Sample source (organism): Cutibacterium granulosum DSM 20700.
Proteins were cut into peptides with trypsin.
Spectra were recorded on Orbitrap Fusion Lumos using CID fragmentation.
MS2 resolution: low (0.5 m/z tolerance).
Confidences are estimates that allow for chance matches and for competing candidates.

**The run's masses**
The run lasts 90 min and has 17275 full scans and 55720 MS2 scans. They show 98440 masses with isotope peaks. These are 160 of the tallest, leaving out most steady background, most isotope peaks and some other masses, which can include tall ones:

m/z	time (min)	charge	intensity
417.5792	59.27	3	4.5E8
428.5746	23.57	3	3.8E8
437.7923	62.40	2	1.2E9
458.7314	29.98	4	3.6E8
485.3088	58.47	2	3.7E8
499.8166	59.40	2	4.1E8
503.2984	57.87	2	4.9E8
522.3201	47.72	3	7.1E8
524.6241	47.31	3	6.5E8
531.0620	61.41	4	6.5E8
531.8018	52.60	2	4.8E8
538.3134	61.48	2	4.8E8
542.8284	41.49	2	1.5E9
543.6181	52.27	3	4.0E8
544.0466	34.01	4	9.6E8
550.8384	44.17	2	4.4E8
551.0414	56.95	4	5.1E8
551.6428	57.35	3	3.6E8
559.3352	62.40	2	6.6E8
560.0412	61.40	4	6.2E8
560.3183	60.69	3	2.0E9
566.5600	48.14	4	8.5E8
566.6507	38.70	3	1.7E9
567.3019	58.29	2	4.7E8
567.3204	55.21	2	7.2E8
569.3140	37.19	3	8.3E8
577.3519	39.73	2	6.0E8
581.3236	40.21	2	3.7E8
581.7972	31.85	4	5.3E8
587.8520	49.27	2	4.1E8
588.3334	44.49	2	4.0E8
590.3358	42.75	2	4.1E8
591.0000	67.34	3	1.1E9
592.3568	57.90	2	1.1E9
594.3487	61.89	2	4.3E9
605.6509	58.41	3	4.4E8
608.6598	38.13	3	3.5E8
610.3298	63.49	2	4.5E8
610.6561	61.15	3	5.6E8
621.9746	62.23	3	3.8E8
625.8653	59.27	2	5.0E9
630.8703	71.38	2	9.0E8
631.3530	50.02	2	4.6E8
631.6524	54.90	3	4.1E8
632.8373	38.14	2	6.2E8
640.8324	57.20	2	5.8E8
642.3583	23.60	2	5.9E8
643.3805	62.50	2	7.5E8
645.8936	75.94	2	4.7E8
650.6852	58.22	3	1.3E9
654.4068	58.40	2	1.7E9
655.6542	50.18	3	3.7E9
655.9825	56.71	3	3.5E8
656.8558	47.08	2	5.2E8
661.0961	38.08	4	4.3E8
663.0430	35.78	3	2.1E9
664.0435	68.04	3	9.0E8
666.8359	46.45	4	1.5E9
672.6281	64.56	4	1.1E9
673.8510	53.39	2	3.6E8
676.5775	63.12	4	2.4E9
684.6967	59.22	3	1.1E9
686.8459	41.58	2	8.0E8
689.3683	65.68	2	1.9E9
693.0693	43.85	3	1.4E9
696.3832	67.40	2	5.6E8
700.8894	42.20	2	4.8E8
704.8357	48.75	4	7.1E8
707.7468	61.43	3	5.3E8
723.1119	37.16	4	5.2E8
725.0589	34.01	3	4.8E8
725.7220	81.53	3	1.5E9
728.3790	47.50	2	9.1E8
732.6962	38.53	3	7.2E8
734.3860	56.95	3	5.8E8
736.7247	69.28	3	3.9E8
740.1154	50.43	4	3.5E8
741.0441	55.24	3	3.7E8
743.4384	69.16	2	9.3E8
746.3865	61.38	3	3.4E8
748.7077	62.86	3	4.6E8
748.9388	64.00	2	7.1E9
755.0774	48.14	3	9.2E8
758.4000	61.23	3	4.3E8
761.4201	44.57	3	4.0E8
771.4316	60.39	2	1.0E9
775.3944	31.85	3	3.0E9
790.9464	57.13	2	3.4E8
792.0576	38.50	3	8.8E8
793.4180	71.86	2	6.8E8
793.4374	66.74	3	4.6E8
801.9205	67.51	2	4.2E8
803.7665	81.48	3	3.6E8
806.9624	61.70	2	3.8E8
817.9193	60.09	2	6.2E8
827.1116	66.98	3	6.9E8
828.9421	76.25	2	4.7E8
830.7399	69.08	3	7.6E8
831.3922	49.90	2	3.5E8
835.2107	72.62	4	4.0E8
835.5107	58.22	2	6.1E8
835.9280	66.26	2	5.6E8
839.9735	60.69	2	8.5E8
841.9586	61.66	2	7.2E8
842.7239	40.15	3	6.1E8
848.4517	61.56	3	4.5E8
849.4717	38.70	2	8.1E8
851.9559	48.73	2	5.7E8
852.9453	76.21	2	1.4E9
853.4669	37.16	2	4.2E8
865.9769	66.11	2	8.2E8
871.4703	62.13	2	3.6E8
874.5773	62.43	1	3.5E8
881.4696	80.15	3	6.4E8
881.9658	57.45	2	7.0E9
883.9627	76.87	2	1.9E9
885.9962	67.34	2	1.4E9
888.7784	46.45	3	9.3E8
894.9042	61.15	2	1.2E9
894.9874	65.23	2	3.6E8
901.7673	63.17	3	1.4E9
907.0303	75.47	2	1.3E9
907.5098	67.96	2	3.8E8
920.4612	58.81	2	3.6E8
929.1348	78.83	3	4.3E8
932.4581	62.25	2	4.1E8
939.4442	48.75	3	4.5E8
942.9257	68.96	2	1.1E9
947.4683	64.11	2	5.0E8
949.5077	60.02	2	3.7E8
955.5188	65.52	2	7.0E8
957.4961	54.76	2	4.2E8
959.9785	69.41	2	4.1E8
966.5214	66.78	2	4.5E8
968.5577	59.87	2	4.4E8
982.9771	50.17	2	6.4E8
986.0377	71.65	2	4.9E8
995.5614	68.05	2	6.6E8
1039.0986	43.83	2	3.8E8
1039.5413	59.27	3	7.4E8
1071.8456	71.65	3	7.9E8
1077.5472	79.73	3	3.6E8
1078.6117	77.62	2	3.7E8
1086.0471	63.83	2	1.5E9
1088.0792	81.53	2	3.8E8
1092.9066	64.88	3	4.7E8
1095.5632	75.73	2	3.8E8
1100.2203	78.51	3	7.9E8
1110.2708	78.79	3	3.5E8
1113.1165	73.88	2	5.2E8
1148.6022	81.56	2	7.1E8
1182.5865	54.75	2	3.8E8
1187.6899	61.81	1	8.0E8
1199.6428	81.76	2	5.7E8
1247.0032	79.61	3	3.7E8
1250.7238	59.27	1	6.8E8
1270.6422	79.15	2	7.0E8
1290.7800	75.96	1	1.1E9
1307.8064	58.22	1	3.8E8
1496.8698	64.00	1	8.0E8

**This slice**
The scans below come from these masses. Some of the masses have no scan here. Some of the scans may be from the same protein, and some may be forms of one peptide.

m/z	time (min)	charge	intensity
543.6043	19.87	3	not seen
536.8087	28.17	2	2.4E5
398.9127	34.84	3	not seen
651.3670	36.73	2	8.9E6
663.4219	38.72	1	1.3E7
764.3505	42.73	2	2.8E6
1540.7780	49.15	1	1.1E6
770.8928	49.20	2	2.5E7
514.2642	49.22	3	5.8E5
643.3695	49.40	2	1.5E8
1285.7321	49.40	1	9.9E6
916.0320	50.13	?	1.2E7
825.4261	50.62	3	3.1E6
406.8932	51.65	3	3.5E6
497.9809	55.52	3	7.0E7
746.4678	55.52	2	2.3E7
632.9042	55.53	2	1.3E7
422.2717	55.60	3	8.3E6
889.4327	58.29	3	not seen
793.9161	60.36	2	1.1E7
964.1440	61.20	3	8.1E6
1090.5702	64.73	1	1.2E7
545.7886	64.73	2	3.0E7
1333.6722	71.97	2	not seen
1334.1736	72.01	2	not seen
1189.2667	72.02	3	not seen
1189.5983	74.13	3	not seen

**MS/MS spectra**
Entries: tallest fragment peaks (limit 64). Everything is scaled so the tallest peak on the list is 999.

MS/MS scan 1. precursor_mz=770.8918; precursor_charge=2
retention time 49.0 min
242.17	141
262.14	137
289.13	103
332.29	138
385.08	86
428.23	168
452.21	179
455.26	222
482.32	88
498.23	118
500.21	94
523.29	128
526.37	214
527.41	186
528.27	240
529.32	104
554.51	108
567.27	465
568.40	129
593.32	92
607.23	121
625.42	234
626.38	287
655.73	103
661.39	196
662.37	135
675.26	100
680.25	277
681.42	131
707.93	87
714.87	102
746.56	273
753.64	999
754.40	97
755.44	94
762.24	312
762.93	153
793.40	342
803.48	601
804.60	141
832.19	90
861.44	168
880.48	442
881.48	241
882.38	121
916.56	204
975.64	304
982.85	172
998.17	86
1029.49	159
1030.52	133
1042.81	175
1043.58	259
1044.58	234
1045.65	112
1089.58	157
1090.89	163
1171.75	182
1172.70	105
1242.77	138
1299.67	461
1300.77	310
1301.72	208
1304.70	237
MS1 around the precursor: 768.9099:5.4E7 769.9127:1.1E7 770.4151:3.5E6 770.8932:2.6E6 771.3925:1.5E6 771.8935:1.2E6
Fragment assignments: 289.13: y2 +NR; 452.21: y3 +Y; 567.27: y4 +D; 680.25: y5 +L; 793.40: y6 +L; 880.48: y7 +S; 1043.58: y8 +Y; 1171.75: y9 +Q; 1242.77: y10 +A; 1299.67: y11 +G; 242.17: b2 +IQ; 498.23: b5 +GAQ; 661.39: b6 +Y; 861.44: b8 +SL; 1089.58: b10 +LD; 762.24: precursor-H2O++; 568.40: y4 13C; 681.42: y5 13C; 881.48: y7 13C; 1172.70: y9 13C; 1300.77: y11 13C
Top candidate: IQGAQYSLLDYNR
Estimated confidence: 99%
Also possible: none found
Protein: Aspartyl/glutamyl-tRNA(Asn/Gln) amidotransferase subunit B (gatB, A0A9X5LUB6)

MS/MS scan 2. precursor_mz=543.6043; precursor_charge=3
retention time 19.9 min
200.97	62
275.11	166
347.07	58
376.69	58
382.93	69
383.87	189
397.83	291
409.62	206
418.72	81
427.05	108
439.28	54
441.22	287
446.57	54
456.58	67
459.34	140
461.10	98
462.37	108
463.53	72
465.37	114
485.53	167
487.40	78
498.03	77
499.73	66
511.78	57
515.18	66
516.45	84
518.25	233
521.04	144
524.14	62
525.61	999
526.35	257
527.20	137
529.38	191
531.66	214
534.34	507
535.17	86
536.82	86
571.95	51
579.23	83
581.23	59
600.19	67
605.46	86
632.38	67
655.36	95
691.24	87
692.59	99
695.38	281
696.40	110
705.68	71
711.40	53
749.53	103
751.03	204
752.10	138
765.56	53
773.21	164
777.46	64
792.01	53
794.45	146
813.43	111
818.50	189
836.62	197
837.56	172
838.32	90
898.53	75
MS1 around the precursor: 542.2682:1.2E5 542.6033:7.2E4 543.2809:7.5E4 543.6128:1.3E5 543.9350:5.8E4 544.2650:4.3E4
Fragment assignments: none
Top candidate: no peptide assigned

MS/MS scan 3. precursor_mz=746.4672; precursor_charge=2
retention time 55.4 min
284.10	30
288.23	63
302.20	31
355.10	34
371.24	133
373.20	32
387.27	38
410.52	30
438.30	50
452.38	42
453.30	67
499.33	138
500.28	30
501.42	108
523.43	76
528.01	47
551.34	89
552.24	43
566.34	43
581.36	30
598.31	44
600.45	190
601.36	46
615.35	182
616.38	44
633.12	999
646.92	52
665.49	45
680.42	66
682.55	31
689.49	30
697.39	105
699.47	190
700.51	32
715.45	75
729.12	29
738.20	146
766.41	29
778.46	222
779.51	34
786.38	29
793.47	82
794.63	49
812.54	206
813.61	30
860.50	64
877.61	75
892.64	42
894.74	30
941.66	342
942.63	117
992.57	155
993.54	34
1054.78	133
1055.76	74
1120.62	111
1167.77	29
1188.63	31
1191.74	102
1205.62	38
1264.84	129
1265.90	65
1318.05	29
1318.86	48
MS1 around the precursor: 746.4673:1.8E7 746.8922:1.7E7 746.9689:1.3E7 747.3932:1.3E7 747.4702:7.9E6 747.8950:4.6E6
Fragment assignments: 371.24: y3 +PVR; 499.33: y4 +K; 600.45: y5 +T; 699.47: y6 +V; 812.54: y7 +I; 941.66: y8 +E; 1054.78: y9 +I; 528.01: y9++; 1167.77: y10 +L; 1264.84: y11 +P; 633.12: y11++; 438.30: b5; 551.34: b6 +I; 680.42: b7 +E; 793.47: b8 +I; 892.64: b9 +V; 523.43: a6; 500.28: y4 13C; 552.24: b6 13C; 601.36: y5 13C; 700.51: y6 13C; 813.61: y7 13C; 942.63: y8 13C; 1055.76: y9 13C; 1265.90: y11 13C
Top candidate: AGVPLIEIVTKPVR
Estimated confidence: 99%
Also possible: none found
Protein: Aspartyl/glutamyl-tRNA(Asn/Gln) amidotransferase subunit B (gatB, A0A9X5LUB6)

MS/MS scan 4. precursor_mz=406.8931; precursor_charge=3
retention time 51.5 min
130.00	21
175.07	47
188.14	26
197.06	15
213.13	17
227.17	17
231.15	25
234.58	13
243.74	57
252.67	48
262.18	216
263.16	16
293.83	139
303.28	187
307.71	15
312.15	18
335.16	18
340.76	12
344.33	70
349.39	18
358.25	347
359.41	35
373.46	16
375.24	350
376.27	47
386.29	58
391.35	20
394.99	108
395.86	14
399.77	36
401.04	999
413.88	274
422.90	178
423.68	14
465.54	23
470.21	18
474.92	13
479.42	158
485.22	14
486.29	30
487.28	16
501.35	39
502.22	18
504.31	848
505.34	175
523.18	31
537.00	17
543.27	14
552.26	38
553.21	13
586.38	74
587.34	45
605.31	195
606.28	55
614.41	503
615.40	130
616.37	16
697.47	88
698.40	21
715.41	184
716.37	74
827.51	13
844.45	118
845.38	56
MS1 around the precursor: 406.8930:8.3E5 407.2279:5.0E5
Fragment assignments: 175.07: y1 +R; 262.18: y2 +S; 375.24: y3 +L; 188.14: y3++; 504.31: y4 +E; 252.67: y4++; 605.31: y5 +T; 303.28: y5++; 501.35: b3 +KWW; 614.41: b4 +L; 715.41: b5 +T; 358.25: b5++; 844.45: b6 +E; 422.90: b6++; 479.42: b7++ +L; 486.29: y4-H2O; 243.74: y4-H2O++; 697.47: b5-H2O; 413.88: b6-H2O++; 401.04: precursor-H2O+++; 376.27: y3 13C; 505.34: y4 13C; 606.28: y5 13C; 615.40: b4 13C; 716.37: b5 13C; 845.38: b6 13C
Top candidate: KWWLTELSR
Estimated confidence: 99%
Also possible: none found
Protein: Aspartyl/glutamyl-tRNA(Asn/Gln) amidotransferase subunit B (gatB, A0A9X5LUB6)

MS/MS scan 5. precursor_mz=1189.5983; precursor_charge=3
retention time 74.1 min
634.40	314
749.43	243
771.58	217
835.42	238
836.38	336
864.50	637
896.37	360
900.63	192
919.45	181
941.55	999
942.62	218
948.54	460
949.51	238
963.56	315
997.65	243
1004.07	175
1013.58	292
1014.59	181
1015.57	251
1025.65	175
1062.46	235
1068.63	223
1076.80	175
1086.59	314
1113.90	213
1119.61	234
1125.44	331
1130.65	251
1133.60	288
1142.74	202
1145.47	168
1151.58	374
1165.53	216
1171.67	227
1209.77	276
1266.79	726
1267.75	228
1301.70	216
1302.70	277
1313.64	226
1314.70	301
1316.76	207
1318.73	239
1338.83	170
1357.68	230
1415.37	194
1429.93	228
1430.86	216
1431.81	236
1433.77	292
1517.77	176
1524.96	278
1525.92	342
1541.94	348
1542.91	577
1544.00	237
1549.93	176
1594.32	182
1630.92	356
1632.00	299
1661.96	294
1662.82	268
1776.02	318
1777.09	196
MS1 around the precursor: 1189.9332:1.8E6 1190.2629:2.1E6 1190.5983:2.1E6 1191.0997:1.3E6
Fragment assignments: 634.40: y6; 749.43: y7 +D; 864.50: y8 +D; 963.56: y9 +V; 1318.73: y12 +QNL; 1431.81: y13 +L; 1630.92: y15 +AQ; 1013.58: y19++; 1313.64: y25++; 941.55: b9; 1266.79: b12 +PEV; 1541.94: b15 +GMS; 771.58: b15++; 919.45: b18++ +PAQ; 1068.63: b21++ +VAQ; 1125.44: b22++ +L; 1302.70: b25++ +QNL; 1301.70: y12-NH3; 942.62: b9 13C; 1267.75: b12 13C; 1632.00: y15 13C
Top candidate: RAN(deam)EAGVELPEVGMSPAQVAQLQNLVDDGTLTDK
Estimated confidence: 70%
Also possible: R(cit)ANEAGVELPEVGMSPAQVAQLQNLVDDGTLTDK (confidence 5%)
The peaks do not settle the modification site.
Protein: Aspartyl/glutamyl-tRNA(Asn/Gln) amidotransferase subunit B (gatB, A0A9X5LUB6), if the peptide is right

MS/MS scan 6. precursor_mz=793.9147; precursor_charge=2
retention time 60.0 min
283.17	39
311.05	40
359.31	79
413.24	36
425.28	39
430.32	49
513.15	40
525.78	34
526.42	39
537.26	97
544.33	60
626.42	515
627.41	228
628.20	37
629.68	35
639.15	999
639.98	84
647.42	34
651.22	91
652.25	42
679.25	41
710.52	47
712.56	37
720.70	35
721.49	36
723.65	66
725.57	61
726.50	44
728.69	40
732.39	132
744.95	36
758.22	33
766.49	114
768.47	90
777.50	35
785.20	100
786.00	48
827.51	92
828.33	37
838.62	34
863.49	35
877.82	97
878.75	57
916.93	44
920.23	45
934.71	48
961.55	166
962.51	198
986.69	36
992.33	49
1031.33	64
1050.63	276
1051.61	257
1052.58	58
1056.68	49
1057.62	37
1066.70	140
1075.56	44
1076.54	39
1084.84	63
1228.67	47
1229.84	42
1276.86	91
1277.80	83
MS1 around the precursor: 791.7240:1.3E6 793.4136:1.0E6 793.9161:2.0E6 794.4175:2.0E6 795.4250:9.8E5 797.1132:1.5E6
Fragment assignments: 359.31: y3 +PSR; 430.32: y4 +A; 626.42: y6 +PV; 725.57: y7 +V; 838.62: y8 +L; 1050.63: y10 +PD; 1276.86: y12 +PE; 639.15: y12++; 712.56: y13++ +F; 537.26: b4; 961.55: b8; 1228.67: b11 +PVA; 413.24: y4-NH3; 732.39: b6-NH3; 283.17: a2; 721.49: a6; 785.20: precursor-H2O++; 627.41: y6 13C; 1229.84: b11 13C; 1277.80: y12 13C
Top candidate: YFPEPDLVPVAPSR
Estimated confidence: 99%
Also possible: none found
Protein: Aspartyl/glutamyl-tRNA(Asn/Gln) amidotransferase subunit B (gatB, A0A9X5LUB6)

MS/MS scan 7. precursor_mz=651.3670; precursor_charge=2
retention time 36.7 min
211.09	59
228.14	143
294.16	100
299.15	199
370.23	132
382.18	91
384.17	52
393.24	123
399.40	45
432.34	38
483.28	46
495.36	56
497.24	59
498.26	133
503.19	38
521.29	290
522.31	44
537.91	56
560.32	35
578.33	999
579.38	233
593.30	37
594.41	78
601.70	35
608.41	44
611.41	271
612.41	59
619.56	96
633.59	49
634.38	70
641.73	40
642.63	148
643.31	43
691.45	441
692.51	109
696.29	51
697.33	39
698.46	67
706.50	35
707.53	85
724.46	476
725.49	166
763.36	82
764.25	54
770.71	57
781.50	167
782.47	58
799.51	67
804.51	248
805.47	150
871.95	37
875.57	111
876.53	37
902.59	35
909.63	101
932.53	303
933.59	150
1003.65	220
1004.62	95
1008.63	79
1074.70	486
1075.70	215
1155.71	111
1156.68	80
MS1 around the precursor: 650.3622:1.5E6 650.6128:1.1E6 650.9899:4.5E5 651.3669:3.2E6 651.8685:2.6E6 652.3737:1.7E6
Fragment assignments: 294.16: y2 +M(ox)K; 393.24: y3 +V; 521.29: y4 +Q; 578.33: y5 +G; 691.45: y6 +I; 804.51: y7 +L; 875.57: y8 +A; 932.53: y9 +G; 1003.65: y10 +A; 1074.70: y11 +A; 537.91: y11++; 228.14: b2 +VQ; 299.15: b3 +A; 370.23: b4 +A; 498.26: b6 +GA; 611.41: b7 +L; 724.46: b8 +I; 781.50: b9 +G; 909.63: b10 +Q; 1008.63: b11 +V; 1155.71: b12 +M(ox); 560.32: y5-H2O; 211.09: b2-NH3; 593.30: b7-H2O; 594.41: b7-NH3; 706.50: b8-H2O; 707.53: b8-NH3; 399.40: a5; 642.63: precursor-H2O++; 522.31: y4 13C; 579.38: y5 13C; 612.41: b7 13C; 692.51: y6 13C; 725.49: b8 13C; 782.47: b9 13C; 805.47: y7 13C; 876.53: y8 13C; 933.59: y9 13C; 1004.62: y10 13C; 1075.70: y11 13C; 1156.68: b12 13C
Top candidate: VQAAGALIGQVM(ox)K
Estimated confidence: 99%
Also possible: none found
Protein: Aspartyl/glutamyl-tRNA(Asn/Gln) amidotransferase subunit B (gatB, A0A9X5LUB6)

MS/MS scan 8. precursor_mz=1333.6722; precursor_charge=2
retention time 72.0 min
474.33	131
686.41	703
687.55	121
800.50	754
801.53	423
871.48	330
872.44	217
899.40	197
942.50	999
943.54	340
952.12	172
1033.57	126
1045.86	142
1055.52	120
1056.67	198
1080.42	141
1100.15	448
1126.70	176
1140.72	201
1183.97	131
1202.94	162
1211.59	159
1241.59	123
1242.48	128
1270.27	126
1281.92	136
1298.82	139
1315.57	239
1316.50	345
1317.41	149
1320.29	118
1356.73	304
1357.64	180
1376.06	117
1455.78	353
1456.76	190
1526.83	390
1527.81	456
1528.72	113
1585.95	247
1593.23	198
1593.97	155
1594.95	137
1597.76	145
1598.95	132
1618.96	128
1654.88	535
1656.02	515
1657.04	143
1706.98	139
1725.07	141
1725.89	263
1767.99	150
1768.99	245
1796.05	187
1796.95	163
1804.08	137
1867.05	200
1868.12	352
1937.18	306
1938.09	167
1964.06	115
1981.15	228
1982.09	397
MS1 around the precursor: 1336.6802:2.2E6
Fragment assignments: 474.33: y4; 686.41: y6 +PD; 800.50: y7 +N; 871.48: y8 +A; 942.50: y9 +A; 1055.52: y10 +I; 1126.70: y11 +A; 1241.59: y12 +D; 1356.73: y13 +D; 1455.78: y14 +V; 1526.83: y15 +A; 1597.76: y16 +A; 1654.88: y17 +G; 1767.99: y18 +L; 899.40: b10; 1140.72: b13 +LGA; 1211.59: b14 +A; 1725.07: b19; 1796.05: b20 +A; 1867.05: b21 +A; 1981.15: b22 +N; 1706.98: b19-H2O; 1964.06: b22-NH3; 687.55: y6 13C; 801.53: y7 13C; 872.44: y8 13C; 943.54: y9 13C; 1357.64: y13 13C; 1456.76: y14 13C; 1527.81: y15 13C; 1598.95: y16 13C; 1656.02: y17 13C; 1796.95: b20 13C
Top candidate: GLAVVSDDAALGAAVDDAIAANPDVAER
Estimated confidence: 99%
Also possible: none found
Protein: Aspartyl/glutamyl-tRNA(Asn/Gln) amidotransferase subunit B (gatB, A0A9X5LUB6)

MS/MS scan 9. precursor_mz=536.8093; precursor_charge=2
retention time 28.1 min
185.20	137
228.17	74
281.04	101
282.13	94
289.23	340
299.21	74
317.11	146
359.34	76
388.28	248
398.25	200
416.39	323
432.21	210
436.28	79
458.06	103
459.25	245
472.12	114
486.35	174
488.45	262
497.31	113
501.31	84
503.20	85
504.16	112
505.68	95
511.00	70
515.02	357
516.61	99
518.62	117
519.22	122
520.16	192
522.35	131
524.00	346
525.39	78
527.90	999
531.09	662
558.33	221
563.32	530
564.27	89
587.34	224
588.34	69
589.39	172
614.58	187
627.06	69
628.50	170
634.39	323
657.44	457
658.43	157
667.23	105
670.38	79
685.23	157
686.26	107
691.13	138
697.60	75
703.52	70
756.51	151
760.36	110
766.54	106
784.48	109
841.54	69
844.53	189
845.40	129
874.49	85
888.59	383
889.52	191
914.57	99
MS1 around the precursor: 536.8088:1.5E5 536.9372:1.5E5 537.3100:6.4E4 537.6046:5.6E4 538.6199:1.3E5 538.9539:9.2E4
Fragment assignments: 289.23: y3 +GGR; 388.28: y4 +V; 459.25: y5 +A; 558.33: y6 +V; 657.44: y7 +V; 756.51: y8 +V; 914.57: y10 +GT; 458.06: y10++; 317.11: b4; 416.39: b5 +V; 784.48: b9; 841.54: b10 +G; 299.21: b4-H2O; 398.25: b5-H2O; 497.31: b6-H2O; 766.54: b9-H2O; 527.90: precursor-H2O++; 658.43: y7 13C
Top candidate: SAGTVVVAVGGR
Estimated confidence: 99%
Also possible: none found
Protein: Phosphatase (H641_00926, U1F2Z4)

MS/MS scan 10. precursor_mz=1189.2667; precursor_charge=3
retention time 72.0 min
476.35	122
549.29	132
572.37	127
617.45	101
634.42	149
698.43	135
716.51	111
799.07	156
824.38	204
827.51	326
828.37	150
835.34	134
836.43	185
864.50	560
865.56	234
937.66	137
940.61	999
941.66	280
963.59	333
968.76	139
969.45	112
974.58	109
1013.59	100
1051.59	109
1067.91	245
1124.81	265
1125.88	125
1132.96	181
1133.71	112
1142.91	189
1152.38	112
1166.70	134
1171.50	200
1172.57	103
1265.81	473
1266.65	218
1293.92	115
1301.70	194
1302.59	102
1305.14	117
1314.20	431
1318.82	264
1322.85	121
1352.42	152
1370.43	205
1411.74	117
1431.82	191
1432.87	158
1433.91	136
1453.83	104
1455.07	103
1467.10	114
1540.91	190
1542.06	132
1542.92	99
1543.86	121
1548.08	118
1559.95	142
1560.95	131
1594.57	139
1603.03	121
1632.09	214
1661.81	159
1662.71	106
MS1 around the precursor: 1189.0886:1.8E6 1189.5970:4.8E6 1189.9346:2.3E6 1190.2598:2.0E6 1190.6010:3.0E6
Fragment assignments: 476.35: y4; 634.42: y6 +GT; 864.50: y8 +DD; 963.59: y9 +V; 1318.82: y12 +QNL; 1431.82: y13 +L; 716.51: y13++; 1559.95: y14 +Q; 1013.59: y19++; 1370.43: y26++; 698.43: b7; 827.51: b8 +E; 940.61: b9 +L; 1166.70: b11 +PE; 1265.81: b12 +V; 1322.85: b13 +G; 1453.83: b14 +M; 1540.91: b15 +S; 968.76: b19++; 1124.81: b22++ +AQL; 1467.10: b28++; 617.45: y6-NH3; 1301.70: y12-NH3; 828.37: b8 13C; 865.56: y8 13C; 941.66: b9 13C; 1266.65: b12 13C; 1302.59: y12-NH3 13C; 1432.87: y13 13C; 1542.06: b15 13C; 1560.95: y14 13C
Top candidate: RANEAGVELPEVGMSPAQVAQLQNLVDDGTLTDK
Estimated confidence: 99%
Also possible: none found
Protein: Aspartyl/glutamyl-tRNA(Asn/Gln) amidotransferase subunit B (gatB, A0A9X5LUB6)

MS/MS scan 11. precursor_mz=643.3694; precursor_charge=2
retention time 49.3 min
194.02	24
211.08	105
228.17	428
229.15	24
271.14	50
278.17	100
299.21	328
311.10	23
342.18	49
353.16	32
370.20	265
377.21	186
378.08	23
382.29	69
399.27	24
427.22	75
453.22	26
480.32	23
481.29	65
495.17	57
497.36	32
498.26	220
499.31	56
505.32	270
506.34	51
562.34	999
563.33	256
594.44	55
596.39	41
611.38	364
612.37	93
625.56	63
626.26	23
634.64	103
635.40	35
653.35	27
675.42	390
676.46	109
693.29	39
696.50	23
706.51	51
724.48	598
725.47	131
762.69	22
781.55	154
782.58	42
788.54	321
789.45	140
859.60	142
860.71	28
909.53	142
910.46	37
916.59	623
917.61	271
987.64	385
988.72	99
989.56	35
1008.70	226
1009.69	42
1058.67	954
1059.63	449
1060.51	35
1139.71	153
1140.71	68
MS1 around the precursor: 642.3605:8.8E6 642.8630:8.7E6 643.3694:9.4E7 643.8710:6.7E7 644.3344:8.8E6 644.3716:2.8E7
Relative to scan 7, this peptide measures about 16.00 Da lighter. Recurring here: that scan's b3, b4, b6, b7, b8, b9, b10 and b11. Moved by the same mass: scan 7's b12 to 1139.71, y2 to 278.17, y3 to 377.21, y4 to 505.32, y5 to 562.34.
Fragment assignments: 278.17: y2 +MK; 377.21: y3 +V; 505.32: y4 +Q; 562.34: y5 +G; 675.42: y6 +I; 788.54: y7 +L; 859.60: y8 +A; 916.59: y9 +G; 987.64: y10 +A; 1058.67: y11 +A; 228.17: b2 +VQ; 299.21: b3 +A; 370.20: b4 +A; 427.22: b5 +G; 498.26: b6 +A; 611.38: b7 +L; 724.48: b8 +I; 781.55: b9 +G; 909.53: b10 +Q; 1008.70: b11 +V; 1139.71: b12 +M; 211.08: b2-NH3; 353.16: b4-NH3; 480.32: b6-H2O; 481.29: b6-NH3; 594.44: b7-NH3; 706.51: b8-H2O; 271.14: a3; 342.18: a4; 399.27: a5; 696.50: a8; 634.64: precursor-H2O++; 378.08: y3 13C; 499.31: b6 13C; 506.34: y4 13C; 563.33: y5 13C; 612.37: b7 13C; 676.46: y6 13C; 725.47: b8 13C; 782.58: b9 13C; 789.45: y7 13C; 860.71: y8 13C; 910.46: b10 13C; 917.61: y9 13C; 988.72: y10 13C; 1009.69: b11 13C; 1059.63: y11 13C; 1140.71: b12 13C
Top candidate: VQAAGALIGQVMK
Estimated confidence: 99%
Also possible: none found
Protein: Aspartyl/glutamyl-tRNA(Asn/Gln) amidotransferase subunit B (gatB, A0A9X5LUB6)

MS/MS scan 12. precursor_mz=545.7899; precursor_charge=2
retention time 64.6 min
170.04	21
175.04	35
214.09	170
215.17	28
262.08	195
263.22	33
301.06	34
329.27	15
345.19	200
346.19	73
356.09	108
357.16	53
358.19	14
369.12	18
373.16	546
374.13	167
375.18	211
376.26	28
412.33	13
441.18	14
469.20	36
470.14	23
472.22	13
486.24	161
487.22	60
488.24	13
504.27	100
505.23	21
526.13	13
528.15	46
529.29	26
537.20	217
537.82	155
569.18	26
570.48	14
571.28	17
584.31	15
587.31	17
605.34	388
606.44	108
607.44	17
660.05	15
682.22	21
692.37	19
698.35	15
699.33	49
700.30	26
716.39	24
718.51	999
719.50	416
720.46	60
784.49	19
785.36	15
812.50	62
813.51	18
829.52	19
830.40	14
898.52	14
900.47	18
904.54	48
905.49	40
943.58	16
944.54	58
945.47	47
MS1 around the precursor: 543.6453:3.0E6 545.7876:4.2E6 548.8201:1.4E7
Compared with scan 4, the neutral mass is about 128.09 Da lighter. Recurring here: scan 4's y1, y2, y3, y4 and y5. Shifted by that mass: scan 4's b3 to 373.16 (b2 here), b4 to 486.24 (b3 here), b6 to 716.39 (b5 here).
Fragment assignments: 175.04: y1 +R; 262.08: y2 +S; 375.18: y3 +L; 504.27: y4 +E; 605.34: y5 +T; 718.51: y6 +L; 904.54: y7 +W; 373.16: b2 +WW; 486.24: b3 +L; 716.39: b5 +TE; 356.09: b2-NH3; 469.20: b3-NH3; 699.33: b5-NH3; 345.19: a2; 374.13: b2 13C; 376.26: y3 13C; 505.23: y4 13C; 606.44: y5 13C; 719.50: y6 13C
Top candidate: WWLTELSR
Estimated confidence: 99%
Also possible: none found
Protein: Aspartyl/glutamyl-tRNA(Asn/Gln) amidotransferase subunit B (gatB, A0A9X5LUB6)

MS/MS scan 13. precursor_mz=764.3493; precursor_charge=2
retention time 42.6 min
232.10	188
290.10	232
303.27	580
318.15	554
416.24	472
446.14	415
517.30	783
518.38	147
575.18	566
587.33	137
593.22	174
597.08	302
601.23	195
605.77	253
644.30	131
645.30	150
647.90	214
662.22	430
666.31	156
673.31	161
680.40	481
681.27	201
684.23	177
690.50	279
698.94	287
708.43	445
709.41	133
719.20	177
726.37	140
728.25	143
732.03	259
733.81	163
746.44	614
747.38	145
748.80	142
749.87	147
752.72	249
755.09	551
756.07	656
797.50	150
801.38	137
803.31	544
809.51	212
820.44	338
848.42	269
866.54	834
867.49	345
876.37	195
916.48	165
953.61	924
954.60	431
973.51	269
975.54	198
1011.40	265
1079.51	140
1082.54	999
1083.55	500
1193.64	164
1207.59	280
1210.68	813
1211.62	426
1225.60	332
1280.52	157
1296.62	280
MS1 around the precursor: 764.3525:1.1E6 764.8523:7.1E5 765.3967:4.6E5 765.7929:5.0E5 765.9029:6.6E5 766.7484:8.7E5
Fragment assignments: 232.10: y2 +GR; 303.27: y3 +A; 416.24: y4 +I; 517.30: y5 +T; 680.40: y6 +Y; 809.51: y7 +E; 866.54: y8 +G; 953.61: y9 +S; 1082.54: y10 +E; 1210.68: y11 +Q; 605.77: y11++; 698.94: y12++ +W; 318.15: b2 +MW; 446.14: b3 +Q; 575.18: b4 +E; 662.22: b5 +S; 719.20: b6 +G; 848.42: b7 +E; 1011.40: b8 +Y; 1225.60: b10 +TI; 1296.62: b11 +A; 1193.64: y11-NH3; 644.30: b5-H2O; 645.30: b5-NH3; 1207.59: b10-H2O; 290.10: a2; 755.09: precursor-H2O++; 518.38: y5 13C; 681.27: y6 13C; 867.49: y8 13C; 954.60: y9 13C; 1083.55: y10 13C; 1211.62: y11 13C
Top candidate: MWQESGEYTIAGR
Estimated confidence: 99%
Also possible: none found
Protein: Aspartyl/glutamyl-tRNA(Asn/Gln) amidotransferase subunit B (gatB, A0A9X5LUB6)

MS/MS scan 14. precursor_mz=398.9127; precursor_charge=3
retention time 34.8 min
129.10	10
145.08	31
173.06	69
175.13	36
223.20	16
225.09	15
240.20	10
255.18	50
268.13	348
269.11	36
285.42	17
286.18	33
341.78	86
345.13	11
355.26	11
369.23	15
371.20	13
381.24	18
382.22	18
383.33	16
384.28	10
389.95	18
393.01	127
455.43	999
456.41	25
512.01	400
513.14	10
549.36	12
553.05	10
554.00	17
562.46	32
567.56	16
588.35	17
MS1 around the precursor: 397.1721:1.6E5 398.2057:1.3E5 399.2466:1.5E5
Fragment assignments: 175.13: y1 +R; 455.43: y8++; 512.01: y9++ +L; 341.78: y9+++; 562.46: y10++ +T; 173.06: b2 +AT; 268.13: b3-H2O; 145.08: a2; 393.01: precursor-H2O+++
Top candidate: ATLPELPAVKR
Estimated confidence: 99%
Also possible: none found
Protein: Aspartyl/glutamyl-tRNA(Asn/Gln) amidotransferase subunit B (gatB, A0A9X5LUB6)

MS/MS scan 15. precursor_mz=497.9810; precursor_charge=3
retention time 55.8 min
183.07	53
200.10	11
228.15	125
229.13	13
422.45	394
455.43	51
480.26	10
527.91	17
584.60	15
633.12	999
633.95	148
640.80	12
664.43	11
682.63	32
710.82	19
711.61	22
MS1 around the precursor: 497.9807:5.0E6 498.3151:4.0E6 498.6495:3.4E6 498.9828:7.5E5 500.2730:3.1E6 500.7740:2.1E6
Fragment assignments: 633.12: y11++; 422.45: y11+++; 682.63: y12++ +V; 455.43: y12+++; 228.15: b3 +AGV
Top candidate: AGVPLIEIVTKPVR
Estimated confidence: 90%
Also possible: none found
Protein: Aspartyl/glutamyl-tRNA(Asn/Gln) amidotransferase subunit B (gatB, A0A9X5LUB6)

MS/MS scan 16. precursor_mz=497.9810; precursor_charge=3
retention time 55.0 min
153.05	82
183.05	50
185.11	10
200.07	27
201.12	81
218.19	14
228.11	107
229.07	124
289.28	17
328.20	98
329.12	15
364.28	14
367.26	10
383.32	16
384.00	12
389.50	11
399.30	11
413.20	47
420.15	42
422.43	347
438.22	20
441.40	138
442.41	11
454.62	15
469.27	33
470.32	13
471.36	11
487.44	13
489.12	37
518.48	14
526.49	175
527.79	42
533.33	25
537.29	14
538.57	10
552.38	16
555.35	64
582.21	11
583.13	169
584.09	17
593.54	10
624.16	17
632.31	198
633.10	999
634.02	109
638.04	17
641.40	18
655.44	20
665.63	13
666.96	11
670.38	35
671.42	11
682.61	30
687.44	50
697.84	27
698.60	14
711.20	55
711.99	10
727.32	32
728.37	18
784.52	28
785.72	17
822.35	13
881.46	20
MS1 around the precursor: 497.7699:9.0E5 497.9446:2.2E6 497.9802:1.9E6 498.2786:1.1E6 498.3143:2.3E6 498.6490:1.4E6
Same precursor as scan 15. Recurring here: that scan's b3, y11++ and y11+++.
Fragment assignments: 527.79: y9++; 633.10: y11++ +PL; 422.43: y11+++; 711.20: y13++ +GV; 228.11: b3 +AGV; 438.22: b5 +PL; 420.15: b5-H2O; 533.33: b6-H2O; 200.07: a3
Top candidate: AGVPLIEIVTKPVR
Estimated confidence: 90%
Also possible: none found
Protein: Aspartyl/glutamyl-tRNA(Asn/Gln) amidotransferase subunit B (gatB, A0A9X5LUB6)

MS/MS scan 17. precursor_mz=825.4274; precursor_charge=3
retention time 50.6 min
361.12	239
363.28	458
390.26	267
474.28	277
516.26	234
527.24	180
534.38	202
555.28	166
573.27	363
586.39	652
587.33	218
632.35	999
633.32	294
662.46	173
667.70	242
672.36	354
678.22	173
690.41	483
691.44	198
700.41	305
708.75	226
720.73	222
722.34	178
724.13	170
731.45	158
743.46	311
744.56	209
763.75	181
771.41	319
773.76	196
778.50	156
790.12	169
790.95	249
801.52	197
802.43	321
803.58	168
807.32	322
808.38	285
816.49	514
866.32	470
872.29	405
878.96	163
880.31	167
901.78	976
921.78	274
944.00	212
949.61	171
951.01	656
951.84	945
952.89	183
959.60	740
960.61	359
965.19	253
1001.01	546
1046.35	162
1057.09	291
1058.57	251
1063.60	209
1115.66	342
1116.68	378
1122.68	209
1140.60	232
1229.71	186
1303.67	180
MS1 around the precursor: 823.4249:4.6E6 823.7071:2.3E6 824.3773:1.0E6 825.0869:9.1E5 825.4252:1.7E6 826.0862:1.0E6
Fragment assignments: none
Top candidate: none found

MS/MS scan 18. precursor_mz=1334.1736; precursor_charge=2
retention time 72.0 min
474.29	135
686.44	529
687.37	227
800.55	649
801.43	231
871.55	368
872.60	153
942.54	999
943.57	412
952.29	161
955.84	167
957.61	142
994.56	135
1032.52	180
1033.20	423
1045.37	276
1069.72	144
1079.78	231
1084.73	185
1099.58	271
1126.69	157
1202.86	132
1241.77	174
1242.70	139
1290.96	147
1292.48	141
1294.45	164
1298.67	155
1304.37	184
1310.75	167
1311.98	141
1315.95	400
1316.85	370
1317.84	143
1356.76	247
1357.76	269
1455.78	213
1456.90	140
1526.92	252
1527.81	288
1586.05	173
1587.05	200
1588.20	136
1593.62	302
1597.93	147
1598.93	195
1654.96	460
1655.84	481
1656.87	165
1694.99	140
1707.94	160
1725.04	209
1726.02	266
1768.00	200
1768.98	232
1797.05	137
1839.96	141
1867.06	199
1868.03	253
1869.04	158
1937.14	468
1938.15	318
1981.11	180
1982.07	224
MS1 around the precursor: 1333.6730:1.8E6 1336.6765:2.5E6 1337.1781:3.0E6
Fragment assignments: 474.29: y4; 686.44: y6 +PD; 800.55: y7 +N; 871.55: y8 +A; 942.54: y9 +A; 1126.69: y11 +AI; 1241.77: y12 +D; 1356.76: y13 +D; 1455.78: y14 +V; 1526.92: y15 +A; 1597.93: y16 +A; 1654.96: y17 +G; 1768.00: y18 +L; 955.84: y20++ +AA; 1069.72: b12; 1310.75: b15 +AAV; 1725.04: b19; 1867.06: b21 +AA; 1981.11: b22 +N; 994.56: b11-H2O; 687.37: y6 13C; 801.43: y7 13C; 872.60: y8 13C; 943.57: y9 13C; 1242.70: y12 13C; 1456.90: y14 13C; 1527.81: y15 13C; 1655.84: y17 13C; 1726.02: b19 13C; 1768.98: y18 13C; 1868.03: b21 13C; 1982.07: b22 13C
Top candidate: GLAVVSDDAALGAAVDDAIAANPDVAER selected as M+1
Estimated confidence: 99%
Also possible: none found
Protein: Aspartyl/glutamyl-tRNA(Asn/Gln) amidotransferase subunit B (gatB, A0A9X5LUB6)

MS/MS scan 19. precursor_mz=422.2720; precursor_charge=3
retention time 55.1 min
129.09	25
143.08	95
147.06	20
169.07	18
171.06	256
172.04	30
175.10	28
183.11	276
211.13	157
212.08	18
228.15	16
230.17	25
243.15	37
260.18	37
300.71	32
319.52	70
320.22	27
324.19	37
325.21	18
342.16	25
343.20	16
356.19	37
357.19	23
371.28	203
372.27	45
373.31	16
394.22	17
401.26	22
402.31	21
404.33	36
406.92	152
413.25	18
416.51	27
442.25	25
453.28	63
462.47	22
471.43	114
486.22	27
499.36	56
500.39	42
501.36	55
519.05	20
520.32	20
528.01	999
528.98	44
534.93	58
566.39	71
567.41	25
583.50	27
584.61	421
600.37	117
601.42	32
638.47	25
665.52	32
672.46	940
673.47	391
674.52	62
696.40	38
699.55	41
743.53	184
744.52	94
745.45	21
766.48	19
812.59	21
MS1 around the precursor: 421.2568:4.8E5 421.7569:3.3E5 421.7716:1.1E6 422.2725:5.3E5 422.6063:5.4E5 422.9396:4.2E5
Against scan 3, the neutral mass is about 227.13 Da lighter. Recurring here: scan 3's y3, y4, y5, y6, y7 and y9++. Moved by the same mass: scan 3's b5 to 211.13 (b2 here), b7 to 453.28 (b4 here), b8 to 566.39 (b5 here), b9 to 665.52 (b6 here).
Fragment assignments: 175.10: y1 +R; 371.28: y3 +PV; 499.36: y4 +K; 600.37: y5 +T; 300.71: y5++; 699.55: y6 +V; 812.59: y7 +I; 406.92: y7++; 471.43: y8++ +E; 528.01: y9++ +I; 584.61: y10++ +L; 211.13: b2 +PL; 453.28: b4 +IE; 566.39: b5 +I; 665.52: b6 +V; 766.48: b7 +T; 183.11: a2; 372.27: y3 13C; 567.41: b5 13C; 601.42: y5 13C
Top candidate: PLIEIVTKPVR
Estimated confidence: 99%
Also possible: none found
Protein: Aspartyl/glutamyl-tRNA(Asn/Gln) amidotransferase subunit B (gatB, A0A9X5LUB6)

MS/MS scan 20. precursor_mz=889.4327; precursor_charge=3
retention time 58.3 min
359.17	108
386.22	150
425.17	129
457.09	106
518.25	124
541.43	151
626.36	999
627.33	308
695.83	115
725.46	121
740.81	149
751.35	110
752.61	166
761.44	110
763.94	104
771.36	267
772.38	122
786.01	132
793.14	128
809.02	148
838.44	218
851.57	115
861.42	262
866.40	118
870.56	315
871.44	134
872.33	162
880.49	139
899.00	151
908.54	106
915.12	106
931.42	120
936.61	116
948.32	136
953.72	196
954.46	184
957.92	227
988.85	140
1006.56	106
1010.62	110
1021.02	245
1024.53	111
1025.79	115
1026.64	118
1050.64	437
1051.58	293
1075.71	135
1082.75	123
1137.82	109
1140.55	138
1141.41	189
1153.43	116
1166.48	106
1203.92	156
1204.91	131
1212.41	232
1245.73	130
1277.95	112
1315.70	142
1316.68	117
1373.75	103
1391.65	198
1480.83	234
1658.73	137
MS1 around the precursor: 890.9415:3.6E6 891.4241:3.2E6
Compared with scan 6, this peptide measures about 1079.46 Da heavier. Shared peaks include that scan's y3, y6, y7, y8 and y10.
Fragment assignments: 359.17: y3 +PSR; 626.36: y6 +PVA; 725.46: y7 +V; 838.44: y8 +L; 1050.64: y10 +PD; 872.33: y15++; 1075.71: y18++ +EDY; 1212.41: y21++ +SDA; 761.44: b7; 695.83: b11++; 809.02: b13++ +PE; 915.12: b15++ +PD; 1021.02: b17++ +LV; 936.61: y9-NH3; 953.72: y16++ or y9; 627.33: y6 13C; 1051.58: y10 13C
Top candidate: DKSDAEDYRYFPEPDLVPVAPSR
Estimated confidence: 99%
Also possible: none found
Protein: Aspartyl/glutamyl-tRNA(Asn/Gln) amidotransferase subunit B (gatB, A0A9X5LUB6)

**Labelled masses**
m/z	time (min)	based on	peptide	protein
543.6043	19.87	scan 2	unassigned	-
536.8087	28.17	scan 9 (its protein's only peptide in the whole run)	SAGTVVVAVGGR	Phosphatase (U1F2Z4) (rests on one peptide)
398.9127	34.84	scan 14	ATLPELPAVKR	gatB
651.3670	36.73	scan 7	VQAAGALIGQVM(ox)K	gatB
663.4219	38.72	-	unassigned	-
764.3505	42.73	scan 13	MWQESGEYTIAGR	gatB
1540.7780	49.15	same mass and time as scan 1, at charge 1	IQGAQYSLLDYNR	gatB
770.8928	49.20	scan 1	IQGAQYSLLDYNR	gatB
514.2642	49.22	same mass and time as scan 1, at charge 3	IQGAQYSLLDYNR	gatB
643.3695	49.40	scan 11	VQAAGALIGQVMK	gatB
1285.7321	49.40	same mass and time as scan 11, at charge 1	VQAAGALIGQVMK	gatB
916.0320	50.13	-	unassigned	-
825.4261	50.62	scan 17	unassigned	-
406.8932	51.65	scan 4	KWWLTELSR	gatB
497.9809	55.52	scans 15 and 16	AGVPLIEIVTKPVR	gatB
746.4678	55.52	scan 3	AGVPLIEIVTKPVR	gatB
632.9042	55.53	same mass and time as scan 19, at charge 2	PLIEIVTKPVR	gatB
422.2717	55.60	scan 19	PLIEIVTKPVR	gatB
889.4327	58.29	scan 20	DKSDAEDYRYFPEPDLVPVAPSR	gatB
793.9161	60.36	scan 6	YFPEPDLVPVAPSR	gatB
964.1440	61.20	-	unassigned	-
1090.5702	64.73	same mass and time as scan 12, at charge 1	WWLTELSR	gatB
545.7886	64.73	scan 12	WWLTELSR	gatB
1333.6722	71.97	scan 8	GLAVVSDDAALGAAVDDAIAANPDVAER	gatB
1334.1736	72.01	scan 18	GLAVVSDDAALGAAVDDAIAANPDVAER selected as M+1	gatB
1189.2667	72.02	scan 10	RANEAGVELPEVGMSPAQVAQLQNLVDDGTLTDK	gatB
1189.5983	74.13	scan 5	RAN(deam)EAGVELPEVGMSPAQVAQLQNLVDDGTLTDK (uncertain)	gatB, if the peptide is right

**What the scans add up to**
- Scans 1, 3, 4, 6, 7, 8, 10, 11, 12, 13, 14, 15, 16, 18, 19 and 20: 12 peptides of Aspartyl/glutamyl-tRNA(Asn/Gln) amidotransferase subunit B (gatB, A0A9X5LUB6). These scans cover residues 156-182, 276-311, 319-329, 370-412, 436-463 and 469-481 of its 501 residues. Scan 5 may belong here too.